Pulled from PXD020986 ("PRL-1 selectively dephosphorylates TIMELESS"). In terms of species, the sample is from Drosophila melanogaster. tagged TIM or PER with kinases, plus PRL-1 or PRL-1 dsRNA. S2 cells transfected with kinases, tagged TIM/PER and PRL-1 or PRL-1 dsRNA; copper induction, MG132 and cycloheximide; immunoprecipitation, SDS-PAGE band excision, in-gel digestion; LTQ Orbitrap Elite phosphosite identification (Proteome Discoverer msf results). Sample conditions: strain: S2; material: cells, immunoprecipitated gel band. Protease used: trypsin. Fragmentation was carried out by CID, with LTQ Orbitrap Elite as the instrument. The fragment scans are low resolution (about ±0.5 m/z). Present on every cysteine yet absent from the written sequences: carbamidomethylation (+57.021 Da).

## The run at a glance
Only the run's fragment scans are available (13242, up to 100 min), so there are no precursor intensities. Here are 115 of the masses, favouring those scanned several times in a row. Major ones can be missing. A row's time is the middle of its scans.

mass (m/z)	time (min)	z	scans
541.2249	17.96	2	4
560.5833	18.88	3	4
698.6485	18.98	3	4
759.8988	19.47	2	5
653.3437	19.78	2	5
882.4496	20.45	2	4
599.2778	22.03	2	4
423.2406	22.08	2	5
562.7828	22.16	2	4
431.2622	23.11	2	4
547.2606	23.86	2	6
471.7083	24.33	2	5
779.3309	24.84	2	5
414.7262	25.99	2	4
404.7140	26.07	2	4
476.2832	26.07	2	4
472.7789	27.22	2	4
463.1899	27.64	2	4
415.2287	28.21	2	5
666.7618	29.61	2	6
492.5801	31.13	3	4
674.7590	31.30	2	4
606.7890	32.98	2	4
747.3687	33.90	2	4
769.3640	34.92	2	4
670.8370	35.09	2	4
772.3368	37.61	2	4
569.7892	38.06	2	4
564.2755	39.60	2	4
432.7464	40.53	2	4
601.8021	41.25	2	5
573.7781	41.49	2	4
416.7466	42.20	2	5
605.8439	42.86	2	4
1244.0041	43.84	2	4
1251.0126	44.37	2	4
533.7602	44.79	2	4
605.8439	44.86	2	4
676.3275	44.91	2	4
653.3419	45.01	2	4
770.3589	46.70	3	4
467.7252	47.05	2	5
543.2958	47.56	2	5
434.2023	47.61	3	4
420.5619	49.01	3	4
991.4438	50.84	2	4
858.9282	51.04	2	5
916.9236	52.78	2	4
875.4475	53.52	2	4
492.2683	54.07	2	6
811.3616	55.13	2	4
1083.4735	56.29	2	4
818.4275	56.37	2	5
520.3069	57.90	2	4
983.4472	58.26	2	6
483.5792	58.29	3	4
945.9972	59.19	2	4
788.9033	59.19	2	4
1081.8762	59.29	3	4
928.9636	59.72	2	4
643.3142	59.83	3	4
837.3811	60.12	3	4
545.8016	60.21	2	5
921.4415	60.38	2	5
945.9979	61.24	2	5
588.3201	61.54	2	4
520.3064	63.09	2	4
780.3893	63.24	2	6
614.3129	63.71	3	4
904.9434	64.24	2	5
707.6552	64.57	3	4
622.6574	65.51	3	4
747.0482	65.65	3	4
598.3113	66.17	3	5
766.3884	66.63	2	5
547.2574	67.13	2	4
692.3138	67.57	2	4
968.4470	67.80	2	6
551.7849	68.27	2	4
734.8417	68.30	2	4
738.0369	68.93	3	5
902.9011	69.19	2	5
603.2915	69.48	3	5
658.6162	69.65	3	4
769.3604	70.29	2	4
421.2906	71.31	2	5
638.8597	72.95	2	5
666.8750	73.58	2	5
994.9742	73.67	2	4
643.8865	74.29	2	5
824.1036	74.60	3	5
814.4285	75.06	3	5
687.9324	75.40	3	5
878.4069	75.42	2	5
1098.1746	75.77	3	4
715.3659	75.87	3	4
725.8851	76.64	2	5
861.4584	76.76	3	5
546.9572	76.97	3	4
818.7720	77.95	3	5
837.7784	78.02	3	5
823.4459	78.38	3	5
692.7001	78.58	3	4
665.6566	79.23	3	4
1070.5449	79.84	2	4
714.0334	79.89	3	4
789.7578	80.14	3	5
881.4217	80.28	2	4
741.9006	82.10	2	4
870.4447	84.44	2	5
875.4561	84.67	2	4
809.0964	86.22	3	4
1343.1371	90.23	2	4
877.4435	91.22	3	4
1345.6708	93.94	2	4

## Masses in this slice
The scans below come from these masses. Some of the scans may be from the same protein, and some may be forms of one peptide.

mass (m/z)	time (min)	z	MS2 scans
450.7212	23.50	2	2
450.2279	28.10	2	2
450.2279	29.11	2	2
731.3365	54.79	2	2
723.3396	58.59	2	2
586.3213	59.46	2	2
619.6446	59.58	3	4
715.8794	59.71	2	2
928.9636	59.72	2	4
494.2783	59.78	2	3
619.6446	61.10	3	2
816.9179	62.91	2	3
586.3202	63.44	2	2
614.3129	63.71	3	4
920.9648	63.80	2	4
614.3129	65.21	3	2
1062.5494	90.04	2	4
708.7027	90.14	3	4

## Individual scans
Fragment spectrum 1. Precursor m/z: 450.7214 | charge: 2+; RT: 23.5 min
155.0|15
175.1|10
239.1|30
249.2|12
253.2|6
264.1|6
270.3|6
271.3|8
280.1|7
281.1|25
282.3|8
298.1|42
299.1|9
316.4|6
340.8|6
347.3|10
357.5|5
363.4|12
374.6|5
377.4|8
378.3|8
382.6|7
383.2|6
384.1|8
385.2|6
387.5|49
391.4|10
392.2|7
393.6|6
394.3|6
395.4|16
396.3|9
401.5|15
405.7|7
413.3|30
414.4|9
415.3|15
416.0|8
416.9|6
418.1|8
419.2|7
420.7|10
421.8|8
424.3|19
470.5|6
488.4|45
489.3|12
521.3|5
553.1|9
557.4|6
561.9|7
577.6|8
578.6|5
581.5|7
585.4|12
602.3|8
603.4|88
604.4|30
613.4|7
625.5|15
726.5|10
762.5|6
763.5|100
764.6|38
Proposed sequence: HCN(deam)SIIR, probability 99%
From: Protein timeless (tim, P49021)
Peak annotations: y1 175.1, y2-NH3 271.3, b2-H2O 280.1, b2 298.1, b3-H2O 395.4, y3 401.5, b3 413.3, b3 iso1 414.4, y4-H2O 470.5, y4 488.4, y4 iso1 489.3, y5-H2O or a5 585.4, y5 603.4, y5 iso1 604.4, b5 613.4, b6 726.5, y6 763.5, y6 iso1 764.6

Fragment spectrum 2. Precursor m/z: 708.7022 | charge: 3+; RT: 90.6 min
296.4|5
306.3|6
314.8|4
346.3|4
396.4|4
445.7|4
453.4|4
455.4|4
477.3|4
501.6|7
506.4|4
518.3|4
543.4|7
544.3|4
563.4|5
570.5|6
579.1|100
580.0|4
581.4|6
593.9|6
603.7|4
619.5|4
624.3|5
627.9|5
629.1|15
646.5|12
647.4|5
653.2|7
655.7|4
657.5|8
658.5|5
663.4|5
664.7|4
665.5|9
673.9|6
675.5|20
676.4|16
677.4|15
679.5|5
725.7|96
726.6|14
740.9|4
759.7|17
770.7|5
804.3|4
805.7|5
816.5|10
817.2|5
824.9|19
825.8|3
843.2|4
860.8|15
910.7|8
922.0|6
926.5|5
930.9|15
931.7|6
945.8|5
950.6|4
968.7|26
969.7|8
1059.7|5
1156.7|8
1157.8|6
Proposed sequence: YTPDPTPPVPNWLQLVMR, probability 99%
From: Protein timeless (tim, P49021)
Peak annotations: y2 306.3, b4 477.3, y9^2 579.1, y5 646.5, b6 675.5, y12^2 725.7, y6 759.7, y14^2 824.9, b15^2 860.8, y16^2 930.9, y7 945.8, b9-H2O 950.6, b9 968.7, b9 iso1 969.7, y8 1059.7, y9 1156.7, y9 iso1 1157.8

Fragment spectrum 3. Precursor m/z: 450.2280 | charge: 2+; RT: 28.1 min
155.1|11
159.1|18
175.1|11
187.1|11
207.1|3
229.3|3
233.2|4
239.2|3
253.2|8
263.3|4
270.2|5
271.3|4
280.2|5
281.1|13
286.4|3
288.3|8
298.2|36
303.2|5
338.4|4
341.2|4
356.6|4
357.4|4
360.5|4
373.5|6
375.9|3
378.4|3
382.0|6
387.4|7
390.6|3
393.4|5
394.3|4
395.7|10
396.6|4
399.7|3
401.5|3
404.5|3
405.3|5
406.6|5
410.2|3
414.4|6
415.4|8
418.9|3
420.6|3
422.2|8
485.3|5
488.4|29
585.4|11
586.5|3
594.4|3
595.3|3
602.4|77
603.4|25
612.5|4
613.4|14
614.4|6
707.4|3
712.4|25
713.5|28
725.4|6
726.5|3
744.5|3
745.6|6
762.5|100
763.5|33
Against scan 1, this peptide measures about 0.99 Da lighter. Shared peaks include that scan's b2, y1 and y4.
Proposed sequence: HCNSIIR, probability 99%
From: Protein timeless (tim, P49021)
Peak annotations: y1 175.1, b2-H2O 280.2, b2-NH3 281.1, y2 288.3, b2 298.2, y4 488.4, y5-NH3 585.4, y5-NH3 iso1 586.5, b5-H2O 594.4, y5 602.4, y5 iso1 603.4, b5 612.5, b6-H2O 707.4, b6 725.4, b6 iso1 726.5, y6-H2O 744.5, y6 762.5, y6 iso1 763.5

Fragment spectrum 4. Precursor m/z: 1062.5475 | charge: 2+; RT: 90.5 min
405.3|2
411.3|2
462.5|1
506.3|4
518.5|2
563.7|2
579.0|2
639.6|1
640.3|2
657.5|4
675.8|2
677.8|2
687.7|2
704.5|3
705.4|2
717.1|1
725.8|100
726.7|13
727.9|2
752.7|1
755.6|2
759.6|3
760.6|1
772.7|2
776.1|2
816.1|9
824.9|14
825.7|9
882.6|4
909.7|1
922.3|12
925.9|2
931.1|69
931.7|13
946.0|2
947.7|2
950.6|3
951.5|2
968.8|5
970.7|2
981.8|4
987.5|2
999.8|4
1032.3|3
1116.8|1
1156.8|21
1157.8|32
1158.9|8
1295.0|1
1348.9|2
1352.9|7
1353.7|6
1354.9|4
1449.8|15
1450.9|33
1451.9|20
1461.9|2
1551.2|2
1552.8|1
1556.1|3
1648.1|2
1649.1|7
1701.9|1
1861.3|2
The same neutral mass as scan 2, in a different charge state and at about the same time. Shared peaks include scan 2's b9, y6, y9, y12^2 and y14^2.
Proposed sequence: YTPDPTPPVPNWLQLVMR, probability 99%
From: Protein timeless (tim, P49021)
Peak annotations: b6-H2O 657.5, y12^2 725.8, y6 759.6, y6 iso1 760.6, b7 772.7, y14^2 824.9, b9-H2O 950.6, b9-H2O iso1 951.5, b9 968.8, y9 1156.8, y11 1352.9, y11 iso1 1353.7, y12 1449.8, a13 1450.9, y13 1551.2

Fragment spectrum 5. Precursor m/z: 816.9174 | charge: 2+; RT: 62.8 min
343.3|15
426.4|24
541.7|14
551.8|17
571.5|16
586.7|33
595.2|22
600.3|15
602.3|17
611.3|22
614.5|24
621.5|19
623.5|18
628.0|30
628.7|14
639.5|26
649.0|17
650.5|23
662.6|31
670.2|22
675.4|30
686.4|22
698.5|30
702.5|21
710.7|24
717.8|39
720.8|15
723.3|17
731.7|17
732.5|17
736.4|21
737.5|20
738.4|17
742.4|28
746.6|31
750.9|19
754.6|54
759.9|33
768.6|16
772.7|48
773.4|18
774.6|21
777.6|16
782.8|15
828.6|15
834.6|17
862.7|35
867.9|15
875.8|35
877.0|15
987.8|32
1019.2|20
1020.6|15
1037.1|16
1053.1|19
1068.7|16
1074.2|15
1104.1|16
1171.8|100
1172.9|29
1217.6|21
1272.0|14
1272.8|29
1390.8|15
Proposed sequence: AMASTPSPSEIFAVPK, probability 35%
From: Protein timeless (tim, P49021), if the peptide is right
Peak annotations: y3 or b4-H2O 343.3, y11^2 586.7, y9 987.8, y11 1171.8, y11 iso1 1172.9, y12 1272.8

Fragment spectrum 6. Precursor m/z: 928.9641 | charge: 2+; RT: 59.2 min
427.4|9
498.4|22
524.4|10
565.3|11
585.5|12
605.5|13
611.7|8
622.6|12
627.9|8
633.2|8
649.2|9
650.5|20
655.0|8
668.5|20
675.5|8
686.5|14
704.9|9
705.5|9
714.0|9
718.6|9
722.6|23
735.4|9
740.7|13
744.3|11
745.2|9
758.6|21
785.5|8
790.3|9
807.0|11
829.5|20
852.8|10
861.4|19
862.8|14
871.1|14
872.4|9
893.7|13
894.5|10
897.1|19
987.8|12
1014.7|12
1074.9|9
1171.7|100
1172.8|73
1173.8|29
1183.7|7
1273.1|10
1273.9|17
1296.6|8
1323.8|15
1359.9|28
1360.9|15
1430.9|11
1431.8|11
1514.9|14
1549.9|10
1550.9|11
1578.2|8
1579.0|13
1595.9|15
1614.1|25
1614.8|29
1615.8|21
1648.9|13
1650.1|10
Proposed sequence: AHAM(ox)ASTPSPSEIFAVPK, probability 99%
From: Protein timeless (tim, P49021)
Peak annotations: b4 427.4, b5 498.4, b6 585.5, b7 686.5, b14^2 722.6, y7-H2O 785.5, y17^2 893.7, y9 987.8, y11 1171.7, y11 iso1 1172.8, b12 1183.7, b13 1296.6, y13 1359.9, y13 iso1 1360.9, y14 1430.9, y14 iso1 1431.8, b15 1514.9, b16-H2O 1595.9, y16 1648.9

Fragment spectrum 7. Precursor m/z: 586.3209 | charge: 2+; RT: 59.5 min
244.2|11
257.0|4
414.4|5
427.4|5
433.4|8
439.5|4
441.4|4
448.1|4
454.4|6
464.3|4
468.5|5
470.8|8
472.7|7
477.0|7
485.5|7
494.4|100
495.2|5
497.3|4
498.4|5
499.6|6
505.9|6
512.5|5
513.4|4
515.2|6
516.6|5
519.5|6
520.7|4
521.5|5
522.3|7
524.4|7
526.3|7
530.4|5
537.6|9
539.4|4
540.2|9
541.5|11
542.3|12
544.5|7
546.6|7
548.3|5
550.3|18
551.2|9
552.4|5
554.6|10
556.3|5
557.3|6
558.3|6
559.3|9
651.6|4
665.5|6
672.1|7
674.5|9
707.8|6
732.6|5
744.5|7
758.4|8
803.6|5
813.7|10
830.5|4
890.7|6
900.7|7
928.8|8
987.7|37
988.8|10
Relative to scan 6, this peptide measures about 685.29 Da lighter. Recurring here: that scan's y9. Moved by the same mass: that scan's b12 to 498.4 (b5 here), y13 to 674.5 (y6 here).
Proposed sequence: PSPSEIFAVPK, probability 99%
From: Protein timeless (tim, P49021)
Peak annotations: y2 244.2, y4 414.4, y9^2 494.4, b5 498.4, y5-NH3 544.5, y6 674.5, b7 758.4, y7 803.6, y8 890.7, y9 987.7, y9 iso1 988.8

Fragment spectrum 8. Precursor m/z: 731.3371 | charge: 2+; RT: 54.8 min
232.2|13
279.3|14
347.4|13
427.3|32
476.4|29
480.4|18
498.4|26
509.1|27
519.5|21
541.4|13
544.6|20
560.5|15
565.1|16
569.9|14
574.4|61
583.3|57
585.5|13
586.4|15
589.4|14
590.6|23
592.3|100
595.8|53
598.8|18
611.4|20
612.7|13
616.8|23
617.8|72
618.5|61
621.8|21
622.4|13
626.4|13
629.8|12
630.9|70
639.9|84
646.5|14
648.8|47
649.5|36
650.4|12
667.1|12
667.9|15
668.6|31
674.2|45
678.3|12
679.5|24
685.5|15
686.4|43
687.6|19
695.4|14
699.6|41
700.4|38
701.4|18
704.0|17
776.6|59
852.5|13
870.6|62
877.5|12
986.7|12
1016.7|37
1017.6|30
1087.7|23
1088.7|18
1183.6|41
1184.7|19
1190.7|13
Relative to scan 6, this peptide measures about 395.25 Da lighter. The peaks in common include scan 6's b4, b5, b7 and b12. Shifted by that mass: that scan's y11 to 776.6 (y7 here).
Proposed sequence: AHAM(ox)ASTPSPSEIF, probability 98%
From: Protein timeless (tim, P49021)
Peak annotations: y2 279.3, b4 427.3, b5-H2O 480.4, b5 498.4, y5-H2O 574.4, y5 or b12^2 592.3, y6 679.5, b7 686.4, b7 iso1 687.6, y7 776.6, b9-H2O 852.5, b9 870.6, y8 877.5, b12 1183.6, b12 iso1 1184.7

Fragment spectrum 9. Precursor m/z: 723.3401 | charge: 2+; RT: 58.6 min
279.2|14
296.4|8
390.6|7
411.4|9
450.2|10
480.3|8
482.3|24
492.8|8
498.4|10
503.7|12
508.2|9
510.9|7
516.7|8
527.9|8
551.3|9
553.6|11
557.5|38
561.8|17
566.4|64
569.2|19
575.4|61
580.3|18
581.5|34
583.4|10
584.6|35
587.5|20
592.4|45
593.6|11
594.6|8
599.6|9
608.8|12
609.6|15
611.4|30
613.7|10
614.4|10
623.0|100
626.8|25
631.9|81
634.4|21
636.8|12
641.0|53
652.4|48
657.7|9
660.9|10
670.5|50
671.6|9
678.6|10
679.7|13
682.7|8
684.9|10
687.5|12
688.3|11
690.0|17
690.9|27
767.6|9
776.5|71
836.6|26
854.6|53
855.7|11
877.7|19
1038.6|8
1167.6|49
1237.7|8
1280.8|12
Compared with scan 8, this peptide measures about 15.99 Da lighter. Recurring here: scan 8's y2, y7 and y8. Shifted by that mass: that scan's b4 to 411.4, b5 to 482.3, b7 to 670.5, b9 to 854.6, b12 to 1167.6.
Proposed sequence: AHAMASTPSPSEIF, probability 99%
From: Protein timeless (tim, P49021)
Peak annotations: y2 279.2, b4 411.4, b5 482.3, b11-H2O^2 510.9, b6-H2O 551.3, b12^2 584.6, y5 592.4, y5 iso1 593.6, b13^2 641.0, b7-H2O 652.4, b7 670.5, b7 iso1 671.6, y7 776.5, b9 854.6, b9 iso1 855.7, y8 877.7, b11 1038.6, b12 1167.6, y12 1237.7, b13 1280.8

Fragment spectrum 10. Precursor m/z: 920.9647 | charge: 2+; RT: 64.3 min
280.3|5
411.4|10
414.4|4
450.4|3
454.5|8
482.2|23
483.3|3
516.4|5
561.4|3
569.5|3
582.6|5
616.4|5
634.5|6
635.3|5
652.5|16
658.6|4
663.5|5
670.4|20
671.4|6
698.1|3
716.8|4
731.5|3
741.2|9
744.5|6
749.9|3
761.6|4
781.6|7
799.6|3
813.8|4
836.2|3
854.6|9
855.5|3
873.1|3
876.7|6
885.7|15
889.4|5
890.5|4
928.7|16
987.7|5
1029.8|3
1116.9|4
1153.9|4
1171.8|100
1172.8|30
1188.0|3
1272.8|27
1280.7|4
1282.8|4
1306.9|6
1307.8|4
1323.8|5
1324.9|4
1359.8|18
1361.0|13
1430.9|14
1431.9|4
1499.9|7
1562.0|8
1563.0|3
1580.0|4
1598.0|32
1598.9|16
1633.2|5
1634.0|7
Compared with scan 6, the neutral mass is about 16.00 Da lighter. Recurring here: that scan's y9, y11, y13 and y14. Moved by the same mass: that scan's b4 to 411.4, b5 to 482.2, b6 to 569.5, b7 to 670.4, b13 to 1280.7.
Proposed sequence: AHAMASTPSPSEIFAVPK, probability 99%
From: Protein timeless (tim, P49021)
Peak annotations: b3 280.3, b4 411.4, y4 414.4, a5 454.5, b5 482.2, b5 iso1 483.3, y5 561.4, b6 569.5, b7-H2O 652.5, b7 670.4, b7 iso1 671.4, b15-H2O^2 741.2, y15^2 781.6, b9 854.6, b9 iso1 855.5, y17^2 885.7, y9 987.7, y11-H2O 1153.9, y11 1171.8, y11 iso1 1172.8, y12 1272.8, b13 1280.7, y13 1359.8, y13 iso1 1361.0, y14 1430.9, y14 iso1 1431.9, y15 1562.0, y15 iso1 1563.0, b16-H2O 1580.0, b16 1598.0, b16 iso1 1598.9

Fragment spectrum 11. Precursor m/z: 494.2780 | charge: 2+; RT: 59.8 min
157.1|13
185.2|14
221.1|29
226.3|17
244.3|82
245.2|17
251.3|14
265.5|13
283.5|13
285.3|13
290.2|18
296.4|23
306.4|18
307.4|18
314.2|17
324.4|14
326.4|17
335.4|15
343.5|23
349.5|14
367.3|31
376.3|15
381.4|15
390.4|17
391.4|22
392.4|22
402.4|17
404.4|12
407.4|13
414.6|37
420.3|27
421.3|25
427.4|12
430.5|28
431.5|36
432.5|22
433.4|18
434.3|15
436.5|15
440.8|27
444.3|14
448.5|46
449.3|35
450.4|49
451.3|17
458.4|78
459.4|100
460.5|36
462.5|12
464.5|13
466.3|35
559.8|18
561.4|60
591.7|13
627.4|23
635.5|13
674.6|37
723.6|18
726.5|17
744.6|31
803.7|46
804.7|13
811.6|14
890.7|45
Against scan 7, the neutral mass is about 184.09 Da lighter. Recurring here: that scan's y2, y4, y6, y7 and y8. Moved by the same mass, divided by the ion's charge: scan 7's b5 to 314.2 (b3 here), y9^2 to 402.4 (y7^2 here).
Proposed sequence: PSEIFAVPK, probability 99%
From: Protein timeless (tim, P49021)
Peak annotations: a2 157.1, b2 185.2, y2-H2O 226.3, y2 244.3, b3-H2O 296.4, b3 314.2, y3 343.5, y7^2 402.4, y4 414.6, b4 427.4, y5 561.4, b6-H2O 627.4, y6 674.6, b7-H2O 726.5, b7 744.6, y7 803.7, y7 iso1 804.7, y8 890.7

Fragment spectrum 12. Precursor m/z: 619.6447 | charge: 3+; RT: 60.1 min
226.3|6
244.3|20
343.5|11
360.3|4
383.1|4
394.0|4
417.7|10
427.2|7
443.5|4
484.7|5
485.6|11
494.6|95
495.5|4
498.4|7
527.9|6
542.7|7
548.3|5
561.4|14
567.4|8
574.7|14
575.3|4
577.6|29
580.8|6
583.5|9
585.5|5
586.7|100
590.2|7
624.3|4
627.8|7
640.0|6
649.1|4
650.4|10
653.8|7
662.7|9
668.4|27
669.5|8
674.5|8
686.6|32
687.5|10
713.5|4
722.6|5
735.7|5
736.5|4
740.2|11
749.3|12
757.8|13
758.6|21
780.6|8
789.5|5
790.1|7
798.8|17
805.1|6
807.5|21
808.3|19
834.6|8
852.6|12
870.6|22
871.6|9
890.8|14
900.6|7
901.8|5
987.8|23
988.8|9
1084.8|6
The same neutral mass as scan 6, at another charge. Recurring here: that scan's b5, b6, b7, b14^2 and y9.
Proposed sequence: AHAM(ox)ASTPSPSEIFAVPK, probability 99%
From: Protein timeless (tim, P49021)
Peak annotations: y2-H2O 226.3, y2 244.3, y3 343.5, b10^2 484.7, y9-H2O^2 485.6, y9^2 494.6, b5 498.4, b11^2 527.9, y5 561.4, b6-H2O 567.4, y11-H2O^2 577.6, b12-H2O^2 583.5, b6 585.5, y11^2 586.7, b13^2 649.1, b7-H2O 668.4, b7-H2O iso1 669.5, y6 674.5, b7 686.6, b7 iso1 687.5, b14^2 722.6, b15-H2O^2 749.3, y15^2 789.5, b16-H2O^2 798.8, b16^2 807.5, b9-H2O 852.6, b9 870.6, b9 iso1 871.6, y8 890.8, y9 987.8, y9 iso1 988.8

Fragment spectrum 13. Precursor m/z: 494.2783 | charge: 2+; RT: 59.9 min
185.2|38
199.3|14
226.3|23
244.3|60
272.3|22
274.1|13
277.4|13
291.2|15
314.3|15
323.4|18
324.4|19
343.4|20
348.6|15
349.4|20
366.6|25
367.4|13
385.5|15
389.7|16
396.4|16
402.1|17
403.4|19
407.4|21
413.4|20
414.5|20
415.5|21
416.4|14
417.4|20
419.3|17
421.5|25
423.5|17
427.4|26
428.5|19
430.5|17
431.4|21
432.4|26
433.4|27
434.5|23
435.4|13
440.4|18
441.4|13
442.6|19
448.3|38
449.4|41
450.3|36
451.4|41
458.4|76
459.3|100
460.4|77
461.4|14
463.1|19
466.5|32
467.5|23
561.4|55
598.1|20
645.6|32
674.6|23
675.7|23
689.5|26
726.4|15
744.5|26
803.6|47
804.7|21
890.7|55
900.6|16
Same precursor as scan 11 and at about the same time. Shared peaks include scan 11's b7, y2, y3, y4, y5, y6, y7 and y8.
Proposed sequence: PSEIFAVPK, probability 99%
From: Protein timeless (tim, P49021)
Peak annotations: b2 185.2, y2-H2O 226.3, y2 244.3, b3 314.3, y3 343.4, y4 414.5, b4 427.4, y5 561.4, b6 645.6, y6 674.6, b7 744.5, y7 803.6, y7 iso1 804.7, y8 890.7

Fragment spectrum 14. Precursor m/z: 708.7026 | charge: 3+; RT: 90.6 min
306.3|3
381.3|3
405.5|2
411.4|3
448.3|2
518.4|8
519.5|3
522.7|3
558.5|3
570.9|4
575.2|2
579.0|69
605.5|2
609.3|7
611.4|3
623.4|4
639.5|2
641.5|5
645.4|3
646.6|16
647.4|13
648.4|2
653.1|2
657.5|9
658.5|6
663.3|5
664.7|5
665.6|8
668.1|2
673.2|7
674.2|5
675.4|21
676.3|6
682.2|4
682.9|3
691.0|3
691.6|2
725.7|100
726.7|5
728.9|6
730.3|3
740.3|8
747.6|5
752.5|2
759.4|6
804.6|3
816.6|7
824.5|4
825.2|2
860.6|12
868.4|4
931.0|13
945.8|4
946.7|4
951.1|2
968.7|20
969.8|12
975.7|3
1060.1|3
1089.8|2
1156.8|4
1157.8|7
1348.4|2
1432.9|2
Same precursor as scan 2 and at about the same time. Recurring here: that scan's b15^2, y2, y5, y6, y9, y9^2, y12^2 and y14^2.
Proposed sequence: YTPDPTPPVPNWLQLVMR, probability 99%
From: Protein timeless (tim, P49021)
Peak annotations: y2 306.3, y4 518.4, y4 iso1 519.5, y9^2 579.0, y5 646.6, b6-H2O 657.5, b6 675.4, b6 iso1 676.3, y12^2 725.7, y6 759.4, y14^2 824.5, b15^2 860.6, b9 968.7, b9 iso1 969.8, b17^2 975.7, y9 1156.8

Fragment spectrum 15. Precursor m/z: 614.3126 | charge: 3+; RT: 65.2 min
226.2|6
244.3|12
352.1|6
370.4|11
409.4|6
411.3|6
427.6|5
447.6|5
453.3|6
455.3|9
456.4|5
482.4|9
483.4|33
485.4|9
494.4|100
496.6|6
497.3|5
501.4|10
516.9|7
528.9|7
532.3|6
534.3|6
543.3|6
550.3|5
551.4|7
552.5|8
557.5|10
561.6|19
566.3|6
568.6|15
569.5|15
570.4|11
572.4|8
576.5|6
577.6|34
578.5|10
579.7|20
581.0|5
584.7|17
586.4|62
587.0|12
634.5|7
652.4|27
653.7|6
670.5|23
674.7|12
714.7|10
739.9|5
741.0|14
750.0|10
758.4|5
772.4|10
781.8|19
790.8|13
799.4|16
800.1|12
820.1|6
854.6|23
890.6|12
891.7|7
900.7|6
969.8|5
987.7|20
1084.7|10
Same neutral mass as scan 10, in a different charge state. The peaks in common include scan 10's b4, b5, b6, b7, b9, y5, y9 and y15^2.
Proposed sequence: AHAMASTPSPSEIFAVPK, probability 99%
From: Protein timeless (tim, P49021)
Peak annotations: y2 244.3, b4 411.3, b5 482.4, y9^2 494.4, y10-H2O^2 528.9, b6-H2O 551.4, y5 561.6, b6 569.5, y11-H2O^2 577.6, b12^2 584.7, y11^2 586.4, b7-H2O 652.4, b7 670.5, y6 674.7, b14^2 714.7, b15-H2O^2 741.0, b15^2 750.0, y15^2 781.8, b16-H2O^2 790.8, b16^2 799.4, b9 854.6, y8 890.6, y8 iso1 891.7, y9 987.7

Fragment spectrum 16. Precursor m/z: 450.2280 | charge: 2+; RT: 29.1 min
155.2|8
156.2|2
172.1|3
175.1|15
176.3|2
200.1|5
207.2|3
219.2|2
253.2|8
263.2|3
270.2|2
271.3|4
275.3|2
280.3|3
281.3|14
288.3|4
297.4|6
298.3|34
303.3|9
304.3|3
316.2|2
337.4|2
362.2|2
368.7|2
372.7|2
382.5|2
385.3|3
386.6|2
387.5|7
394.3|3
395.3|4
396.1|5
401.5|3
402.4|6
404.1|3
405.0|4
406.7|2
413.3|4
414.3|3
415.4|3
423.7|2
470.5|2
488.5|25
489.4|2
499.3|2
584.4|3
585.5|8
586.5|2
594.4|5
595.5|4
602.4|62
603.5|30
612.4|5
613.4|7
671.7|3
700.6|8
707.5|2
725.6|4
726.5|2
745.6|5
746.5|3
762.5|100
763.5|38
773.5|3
Same precursor as scan 3. Shared peaks include scan 3's b2, b5, b6, y1, y2, y4, y5 and y6.
Proposed sequence: HCNSIIR, probability 99%
From: Protein timeless (tim, P49021)
Peak annotations: y1 175.1, b2-H2O 280.3, b2-NH3 281.3, y2 288.3, b2 298.3, b3-H2O 394.3, b3-NH3 395.3, y3 401.5, y4-H2O 470.5, y4 488.5, y4 iso1 489.4, b4 499.3, y5-NH3 585.5, y5-NH3 iso1 586.5, b5-H2O 594.4, y5 602.4, y5 iso1 603.5, b5 612.4, b6-H2O 707.5, b6 725.6, b6 iso1 726.5, y6 762.5, y6 iso1 763.5

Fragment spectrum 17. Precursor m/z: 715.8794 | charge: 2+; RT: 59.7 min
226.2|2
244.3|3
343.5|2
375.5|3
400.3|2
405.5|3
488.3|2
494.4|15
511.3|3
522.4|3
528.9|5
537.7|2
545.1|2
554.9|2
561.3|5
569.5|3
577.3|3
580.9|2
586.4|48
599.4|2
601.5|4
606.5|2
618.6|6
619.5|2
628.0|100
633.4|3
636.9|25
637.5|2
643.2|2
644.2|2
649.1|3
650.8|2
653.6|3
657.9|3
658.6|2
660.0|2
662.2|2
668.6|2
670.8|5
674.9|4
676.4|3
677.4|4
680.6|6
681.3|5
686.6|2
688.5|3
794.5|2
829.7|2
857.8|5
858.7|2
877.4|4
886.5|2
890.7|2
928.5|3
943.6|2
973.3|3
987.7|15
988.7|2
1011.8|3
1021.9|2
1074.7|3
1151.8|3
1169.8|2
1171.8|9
Against scan 7, the neutral mass is about 259.12 Da heavier. Recurring here: that scan's y2, y9 and y9^2.
Proposed sequence: ASTPSPSEIFAVPK, probability 99%
From: Protein timeless (tim, P49021)
Peak annotations: y2-H2O 226.2, y2 244.3, y9^2 494.4, y11^2 586.4, y12-H2O^2 628.0, y12^2 636.9, y9 987.7, y9 iso1 988.7, y10 1074.7, b12-H2O 1169.8, y11 1171.8

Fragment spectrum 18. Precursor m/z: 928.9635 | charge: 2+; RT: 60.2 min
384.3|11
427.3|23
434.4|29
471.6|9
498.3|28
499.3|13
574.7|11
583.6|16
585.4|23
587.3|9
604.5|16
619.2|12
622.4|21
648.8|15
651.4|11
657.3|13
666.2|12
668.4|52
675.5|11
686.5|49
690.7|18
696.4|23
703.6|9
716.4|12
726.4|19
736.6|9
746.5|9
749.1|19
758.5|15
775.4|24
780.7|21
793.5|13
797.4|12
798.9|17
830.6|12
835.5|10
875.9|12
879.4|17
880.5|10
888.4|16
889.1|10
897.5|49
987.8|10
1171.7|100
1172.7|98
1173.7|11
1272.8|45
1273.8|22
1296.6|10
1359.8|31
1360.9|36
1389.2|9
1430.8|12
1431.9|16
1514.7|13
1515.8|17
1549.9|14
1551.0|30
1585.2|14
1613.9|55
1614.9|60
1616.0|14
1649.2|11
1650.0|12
The same neutral mass as scan 12, in a different charge state and at about the same time. Recurring here: scan 12's b5, b6 and b7.
Proposed sequence: AHAM(ox)ASTPSPSEIFAVPK, probability 98%
From: Protein timeless (tim, P49021)
Peak annotations: b4 427.3, b5 498.3, b5 iso1 499.3, b6 585.4, b7-H2O 668.4, b7 686.5, y11 1171.7, y12 1272.8, y12 iso1 1273.8, b13 1296.6, y13 1359.8, y14 1430.8, b15 1514.7, b16 1613.9, b16 iso1 1614.9

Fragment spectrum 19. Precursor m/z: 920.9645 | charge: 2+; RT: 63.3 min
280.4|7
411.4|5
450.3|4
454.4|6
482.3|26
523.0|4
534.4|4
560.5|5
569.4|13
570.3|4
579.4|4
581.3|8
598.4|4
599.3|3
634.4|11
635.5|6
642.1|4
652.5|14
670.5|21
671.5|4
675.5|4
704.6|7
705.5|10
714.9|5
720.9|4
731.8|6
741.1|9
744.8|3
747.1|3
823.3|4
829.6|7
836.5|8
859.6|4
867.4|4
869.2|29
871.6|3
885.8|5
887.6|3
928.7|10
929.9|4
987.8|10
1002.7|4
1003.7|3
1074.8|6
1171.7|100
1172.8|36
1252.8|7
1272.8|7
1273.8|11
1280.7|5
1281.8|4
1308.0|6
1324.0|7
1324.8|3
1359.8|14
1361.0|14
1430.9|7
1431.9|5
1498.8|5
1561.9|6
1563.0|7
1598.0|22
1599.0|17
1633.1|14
Same precursor as scan 10. The peaks in common include that scan's b16, y9, y11, y12, y13, y14, y15 and y17^2.
Proposed sequence: AHAMASTPSPSEIFAVPK, probability 99%
From: Protein timeless (tim, P49021)
Peak annotations: b3 280.4, b4 411.4, a5 454.4, b5 482.3, b6 569.4, b6 iso1 570.3, b7-H2O 652.5, b7 670.5, b7 iso1 671.5, b14-H2O^2 705.5, b15-H2O^2 741.1, b9-H2O 836.5, y17^2 885.8, y9 987.8, y10 1074.8, y11 1171.7, y11 iso1 1172.8, a13 1252.8, y12 1272.8, b13 1280.7, b13 iso1 1281.8, y13 1359.8, y13 iso1 1361.0, y14 1430.9, y14 iso1 1431.9, b15 1498.8, y15 1561.9, b16 1598.0, b16 iso1 1599.0, y16 1633.1

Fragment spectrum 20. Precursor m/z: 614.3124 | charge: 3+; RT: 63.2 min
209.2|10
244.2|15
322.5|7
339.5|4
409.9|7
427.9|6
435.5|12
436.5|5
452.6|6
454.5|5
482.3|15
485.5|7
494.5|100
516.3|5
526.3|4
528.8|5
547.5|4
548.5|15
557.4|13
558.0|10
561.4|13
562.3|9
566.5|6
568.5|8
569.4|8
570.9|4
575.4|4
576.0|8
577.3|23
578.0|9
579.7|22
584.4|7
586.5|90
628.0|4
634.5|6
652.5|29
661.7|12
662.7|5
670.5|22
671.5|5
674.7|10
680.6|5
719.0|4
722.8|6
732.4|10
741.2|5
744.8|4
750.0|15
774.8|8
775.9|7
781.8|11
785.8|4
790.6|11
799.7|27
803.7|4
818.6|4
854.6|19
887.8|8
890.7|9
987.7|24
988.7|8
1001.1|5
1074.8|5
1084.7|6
The same neutral mass as scan 10, at another charge. The peaks in common include scan 10's b5, b6, b7, b9, y5, y9 and y15^2.
Proposed sequence: AHAMASTPSPSEIFAVPK, probability 99%
From: Protein timeless (tim, P49021)
Peak annotations: b2 209.2, y2 244.2, b9^2 427.9, b5 482.3, y9^2 494.5, y5 561.4, b6 569.4, b12^2 584.4, y11^2 586.5, b7-H2O 652.5, b7 670.5, b7 iso1 671.5, y6 674.7, y13^2 680.6, b15^2 750.0, y15^2 781.8, b16-H2O^2 790.6, b16^2 799.7, y7 803.7, b9 854.6, y8 890.7, y9 987.7, y9 iso1 988.7, y10 1074.8

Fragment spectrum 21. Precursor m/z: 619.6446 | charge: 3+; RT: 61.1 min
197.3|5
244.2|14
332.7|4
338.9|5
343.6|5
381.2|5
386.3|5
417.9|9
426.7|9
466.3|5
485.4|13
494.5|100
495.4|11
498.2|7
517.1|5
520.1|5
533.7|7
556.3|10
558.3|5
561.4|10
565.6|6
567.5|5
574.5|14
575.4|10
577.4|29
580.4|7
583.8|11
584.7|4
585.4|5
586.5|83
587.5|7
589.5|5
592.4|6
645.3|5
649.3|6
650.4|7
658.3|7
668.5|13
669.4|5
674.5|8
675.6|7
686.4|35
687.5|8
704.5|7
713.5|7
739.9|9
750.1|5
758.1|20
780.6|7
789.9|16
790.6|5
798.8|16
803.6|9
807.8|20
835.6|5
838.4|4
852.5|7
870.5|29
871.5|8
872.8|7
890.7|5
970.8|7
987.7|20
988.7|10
The same precursor as scan 12. Shared peaks include that scan's b16^2, y2, y5, y6, y8, y9, y9^2 and y11^2.
Proposed sequence: AHAM(ox)ASTPSPSEIFAVPK, probability 98%
From: Protein timeless (tim, P49021)
Peak annotations: y2 244.2, b9-H2O^2 426.7, y9-H2O^2 485.4, y9^2 494.5, b5 498.2, y5 561.4, y11-H2O^2 577.4, b6 585.4, y11^2 586.5, b12^2 592.4, y6 674.5, b7 686.4, b7 iso1 687.5, b15^2 758.1, y7 803.6, b16^2 807.8, b9 870.5, b9 iso1 871.5, y8 890.7, y9 987.7, y9 iso1 988.7

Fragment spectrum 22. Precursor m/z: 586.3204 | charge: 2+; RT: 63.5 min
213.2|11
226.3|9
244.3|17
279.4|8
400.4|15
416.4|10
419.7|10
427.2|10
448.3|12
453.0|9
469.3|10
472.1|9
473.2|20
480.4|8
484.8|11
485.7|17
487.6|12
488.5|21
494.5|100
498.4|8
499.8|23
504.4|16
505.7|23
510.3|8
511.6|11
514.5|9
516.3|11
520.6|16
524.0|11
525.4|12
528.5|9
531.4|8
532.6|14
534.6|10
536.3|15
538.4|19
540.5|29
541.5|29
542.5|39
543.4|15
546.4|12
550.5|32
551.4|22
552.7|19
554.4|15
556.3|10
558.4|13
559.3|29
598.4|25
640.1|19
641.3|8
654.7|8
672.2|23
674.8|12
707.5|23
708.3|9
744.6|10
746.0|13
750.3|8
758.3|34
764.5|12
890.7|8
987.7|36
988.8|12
The same precursor as scan 7, but 4 min later. Recurring here: scan 7's b5, b7, y2, y8, y9 and y9^2.
Proposed sequence: PSPSEIFAVPK, probability 98%
From: Protein timeless (tim, P49021)
Peak annotations: y2-H2O 226.3, y2 244.3, b5-H2O 480.4, y9^2 494.5, b5 498.4, b7 758.3, y8 890.7, y9 987.7, y9 iso1 988.8

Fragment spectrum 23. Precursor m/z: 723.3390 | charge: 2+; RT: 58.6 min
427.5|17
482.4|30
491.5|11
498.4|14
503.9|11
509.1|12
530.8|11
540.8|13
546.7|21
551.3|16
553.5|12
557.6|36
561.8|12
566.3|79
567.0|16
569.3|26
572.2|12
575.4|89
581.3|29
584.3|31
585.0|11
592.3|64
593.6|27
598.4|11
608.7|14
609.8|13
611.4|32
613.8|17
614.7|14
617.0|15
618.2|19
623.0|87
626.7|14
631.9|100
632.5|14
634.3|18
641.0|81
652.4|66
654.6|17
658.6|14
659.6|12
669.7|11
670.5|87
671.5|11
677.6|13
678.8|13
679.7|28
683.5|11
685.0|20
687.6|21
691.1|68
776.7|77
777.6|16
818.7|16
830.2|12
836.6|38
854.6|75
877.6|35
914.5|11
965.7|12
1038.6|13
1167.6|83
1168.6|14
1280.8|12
Same precursor as scan 9 and at about the same time. Shared peaks include scan 9's b9, b11, b12, b13, b13^2, y5, y7 and y8.
Proposed sequence: AHAMASTPSPSEIF, probability 99%
From: Protein timeless (tim, P49021)
Peak annotations: b5 482.4, b6-H2O 551.3, b6 569.3, y5 592.3, b13^2 641.0, b7-H2O 652.4, b7 670.5, b7 iso1 671.5, y6 679.7, y7 776.7, y7 iso1 777.6, b9-H2O 836.6, b9 854.6, y8 877.6, b11 1038.6, b12 1167.6, b12 iso1 1168.6, b13 1280.8

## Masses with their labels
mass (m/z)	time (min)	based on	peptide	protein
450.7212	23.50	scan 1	HCN(deam)SIIR	tim
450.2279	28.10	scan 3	HCNSIIR	tim
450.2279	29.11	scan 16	HCNSIIR	tim
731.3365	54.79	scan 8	AHAM(ox)ASTPSPSEIF	tim
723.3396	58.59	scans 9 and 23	AHAMASTPSPSEIF	tim
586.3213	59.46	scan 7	PSPSEIFAVPK	tim
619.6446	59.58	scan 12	AHAM(ox)ASTPSPSEIFAVPK	tim
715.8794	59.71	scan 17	ASTPSPSEIFAVPK	tim
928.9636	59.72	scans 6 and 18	AHAM(ox)ASTPSPSEIFAVPK	tim
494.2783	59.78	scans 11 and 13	PSEIFAVPK	tim
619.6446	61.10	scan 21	AHAM(ox)ASTPSPSEIFAVPK	tim
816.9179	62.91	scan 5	AMASTPSPSEIFAVPK (only a guess)	tim, if the peptide is right
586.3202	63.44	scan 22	PSPSEIFAVPK	tim
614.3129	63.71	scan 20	AHAMASTPSPSEIFAVPK	tim
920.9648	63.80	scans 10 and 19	AHAMASTPSPSEIFAVPK	tim
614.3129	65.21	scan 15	AHAMASTPSPSEIFAVPK	tim
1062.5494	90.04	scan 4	YTPDPTPPVPNWLQLVMR	tim
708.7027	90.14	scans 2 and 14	YTPDPTPPVPNWLQLVMR	tim

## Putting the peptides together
- Scans 1, 2, 3, 4, 6, 7, 8, 9, 10, 11, 12, 13, 14, 15, 16, 17, 18, 19, 20, 21, 22 and 23: 7 peptides of Protein timeless (tim, P49021). These scans cover residues 1172-1189 and 1192-1216 of its 1398 residues. Scan 5 may belong here too.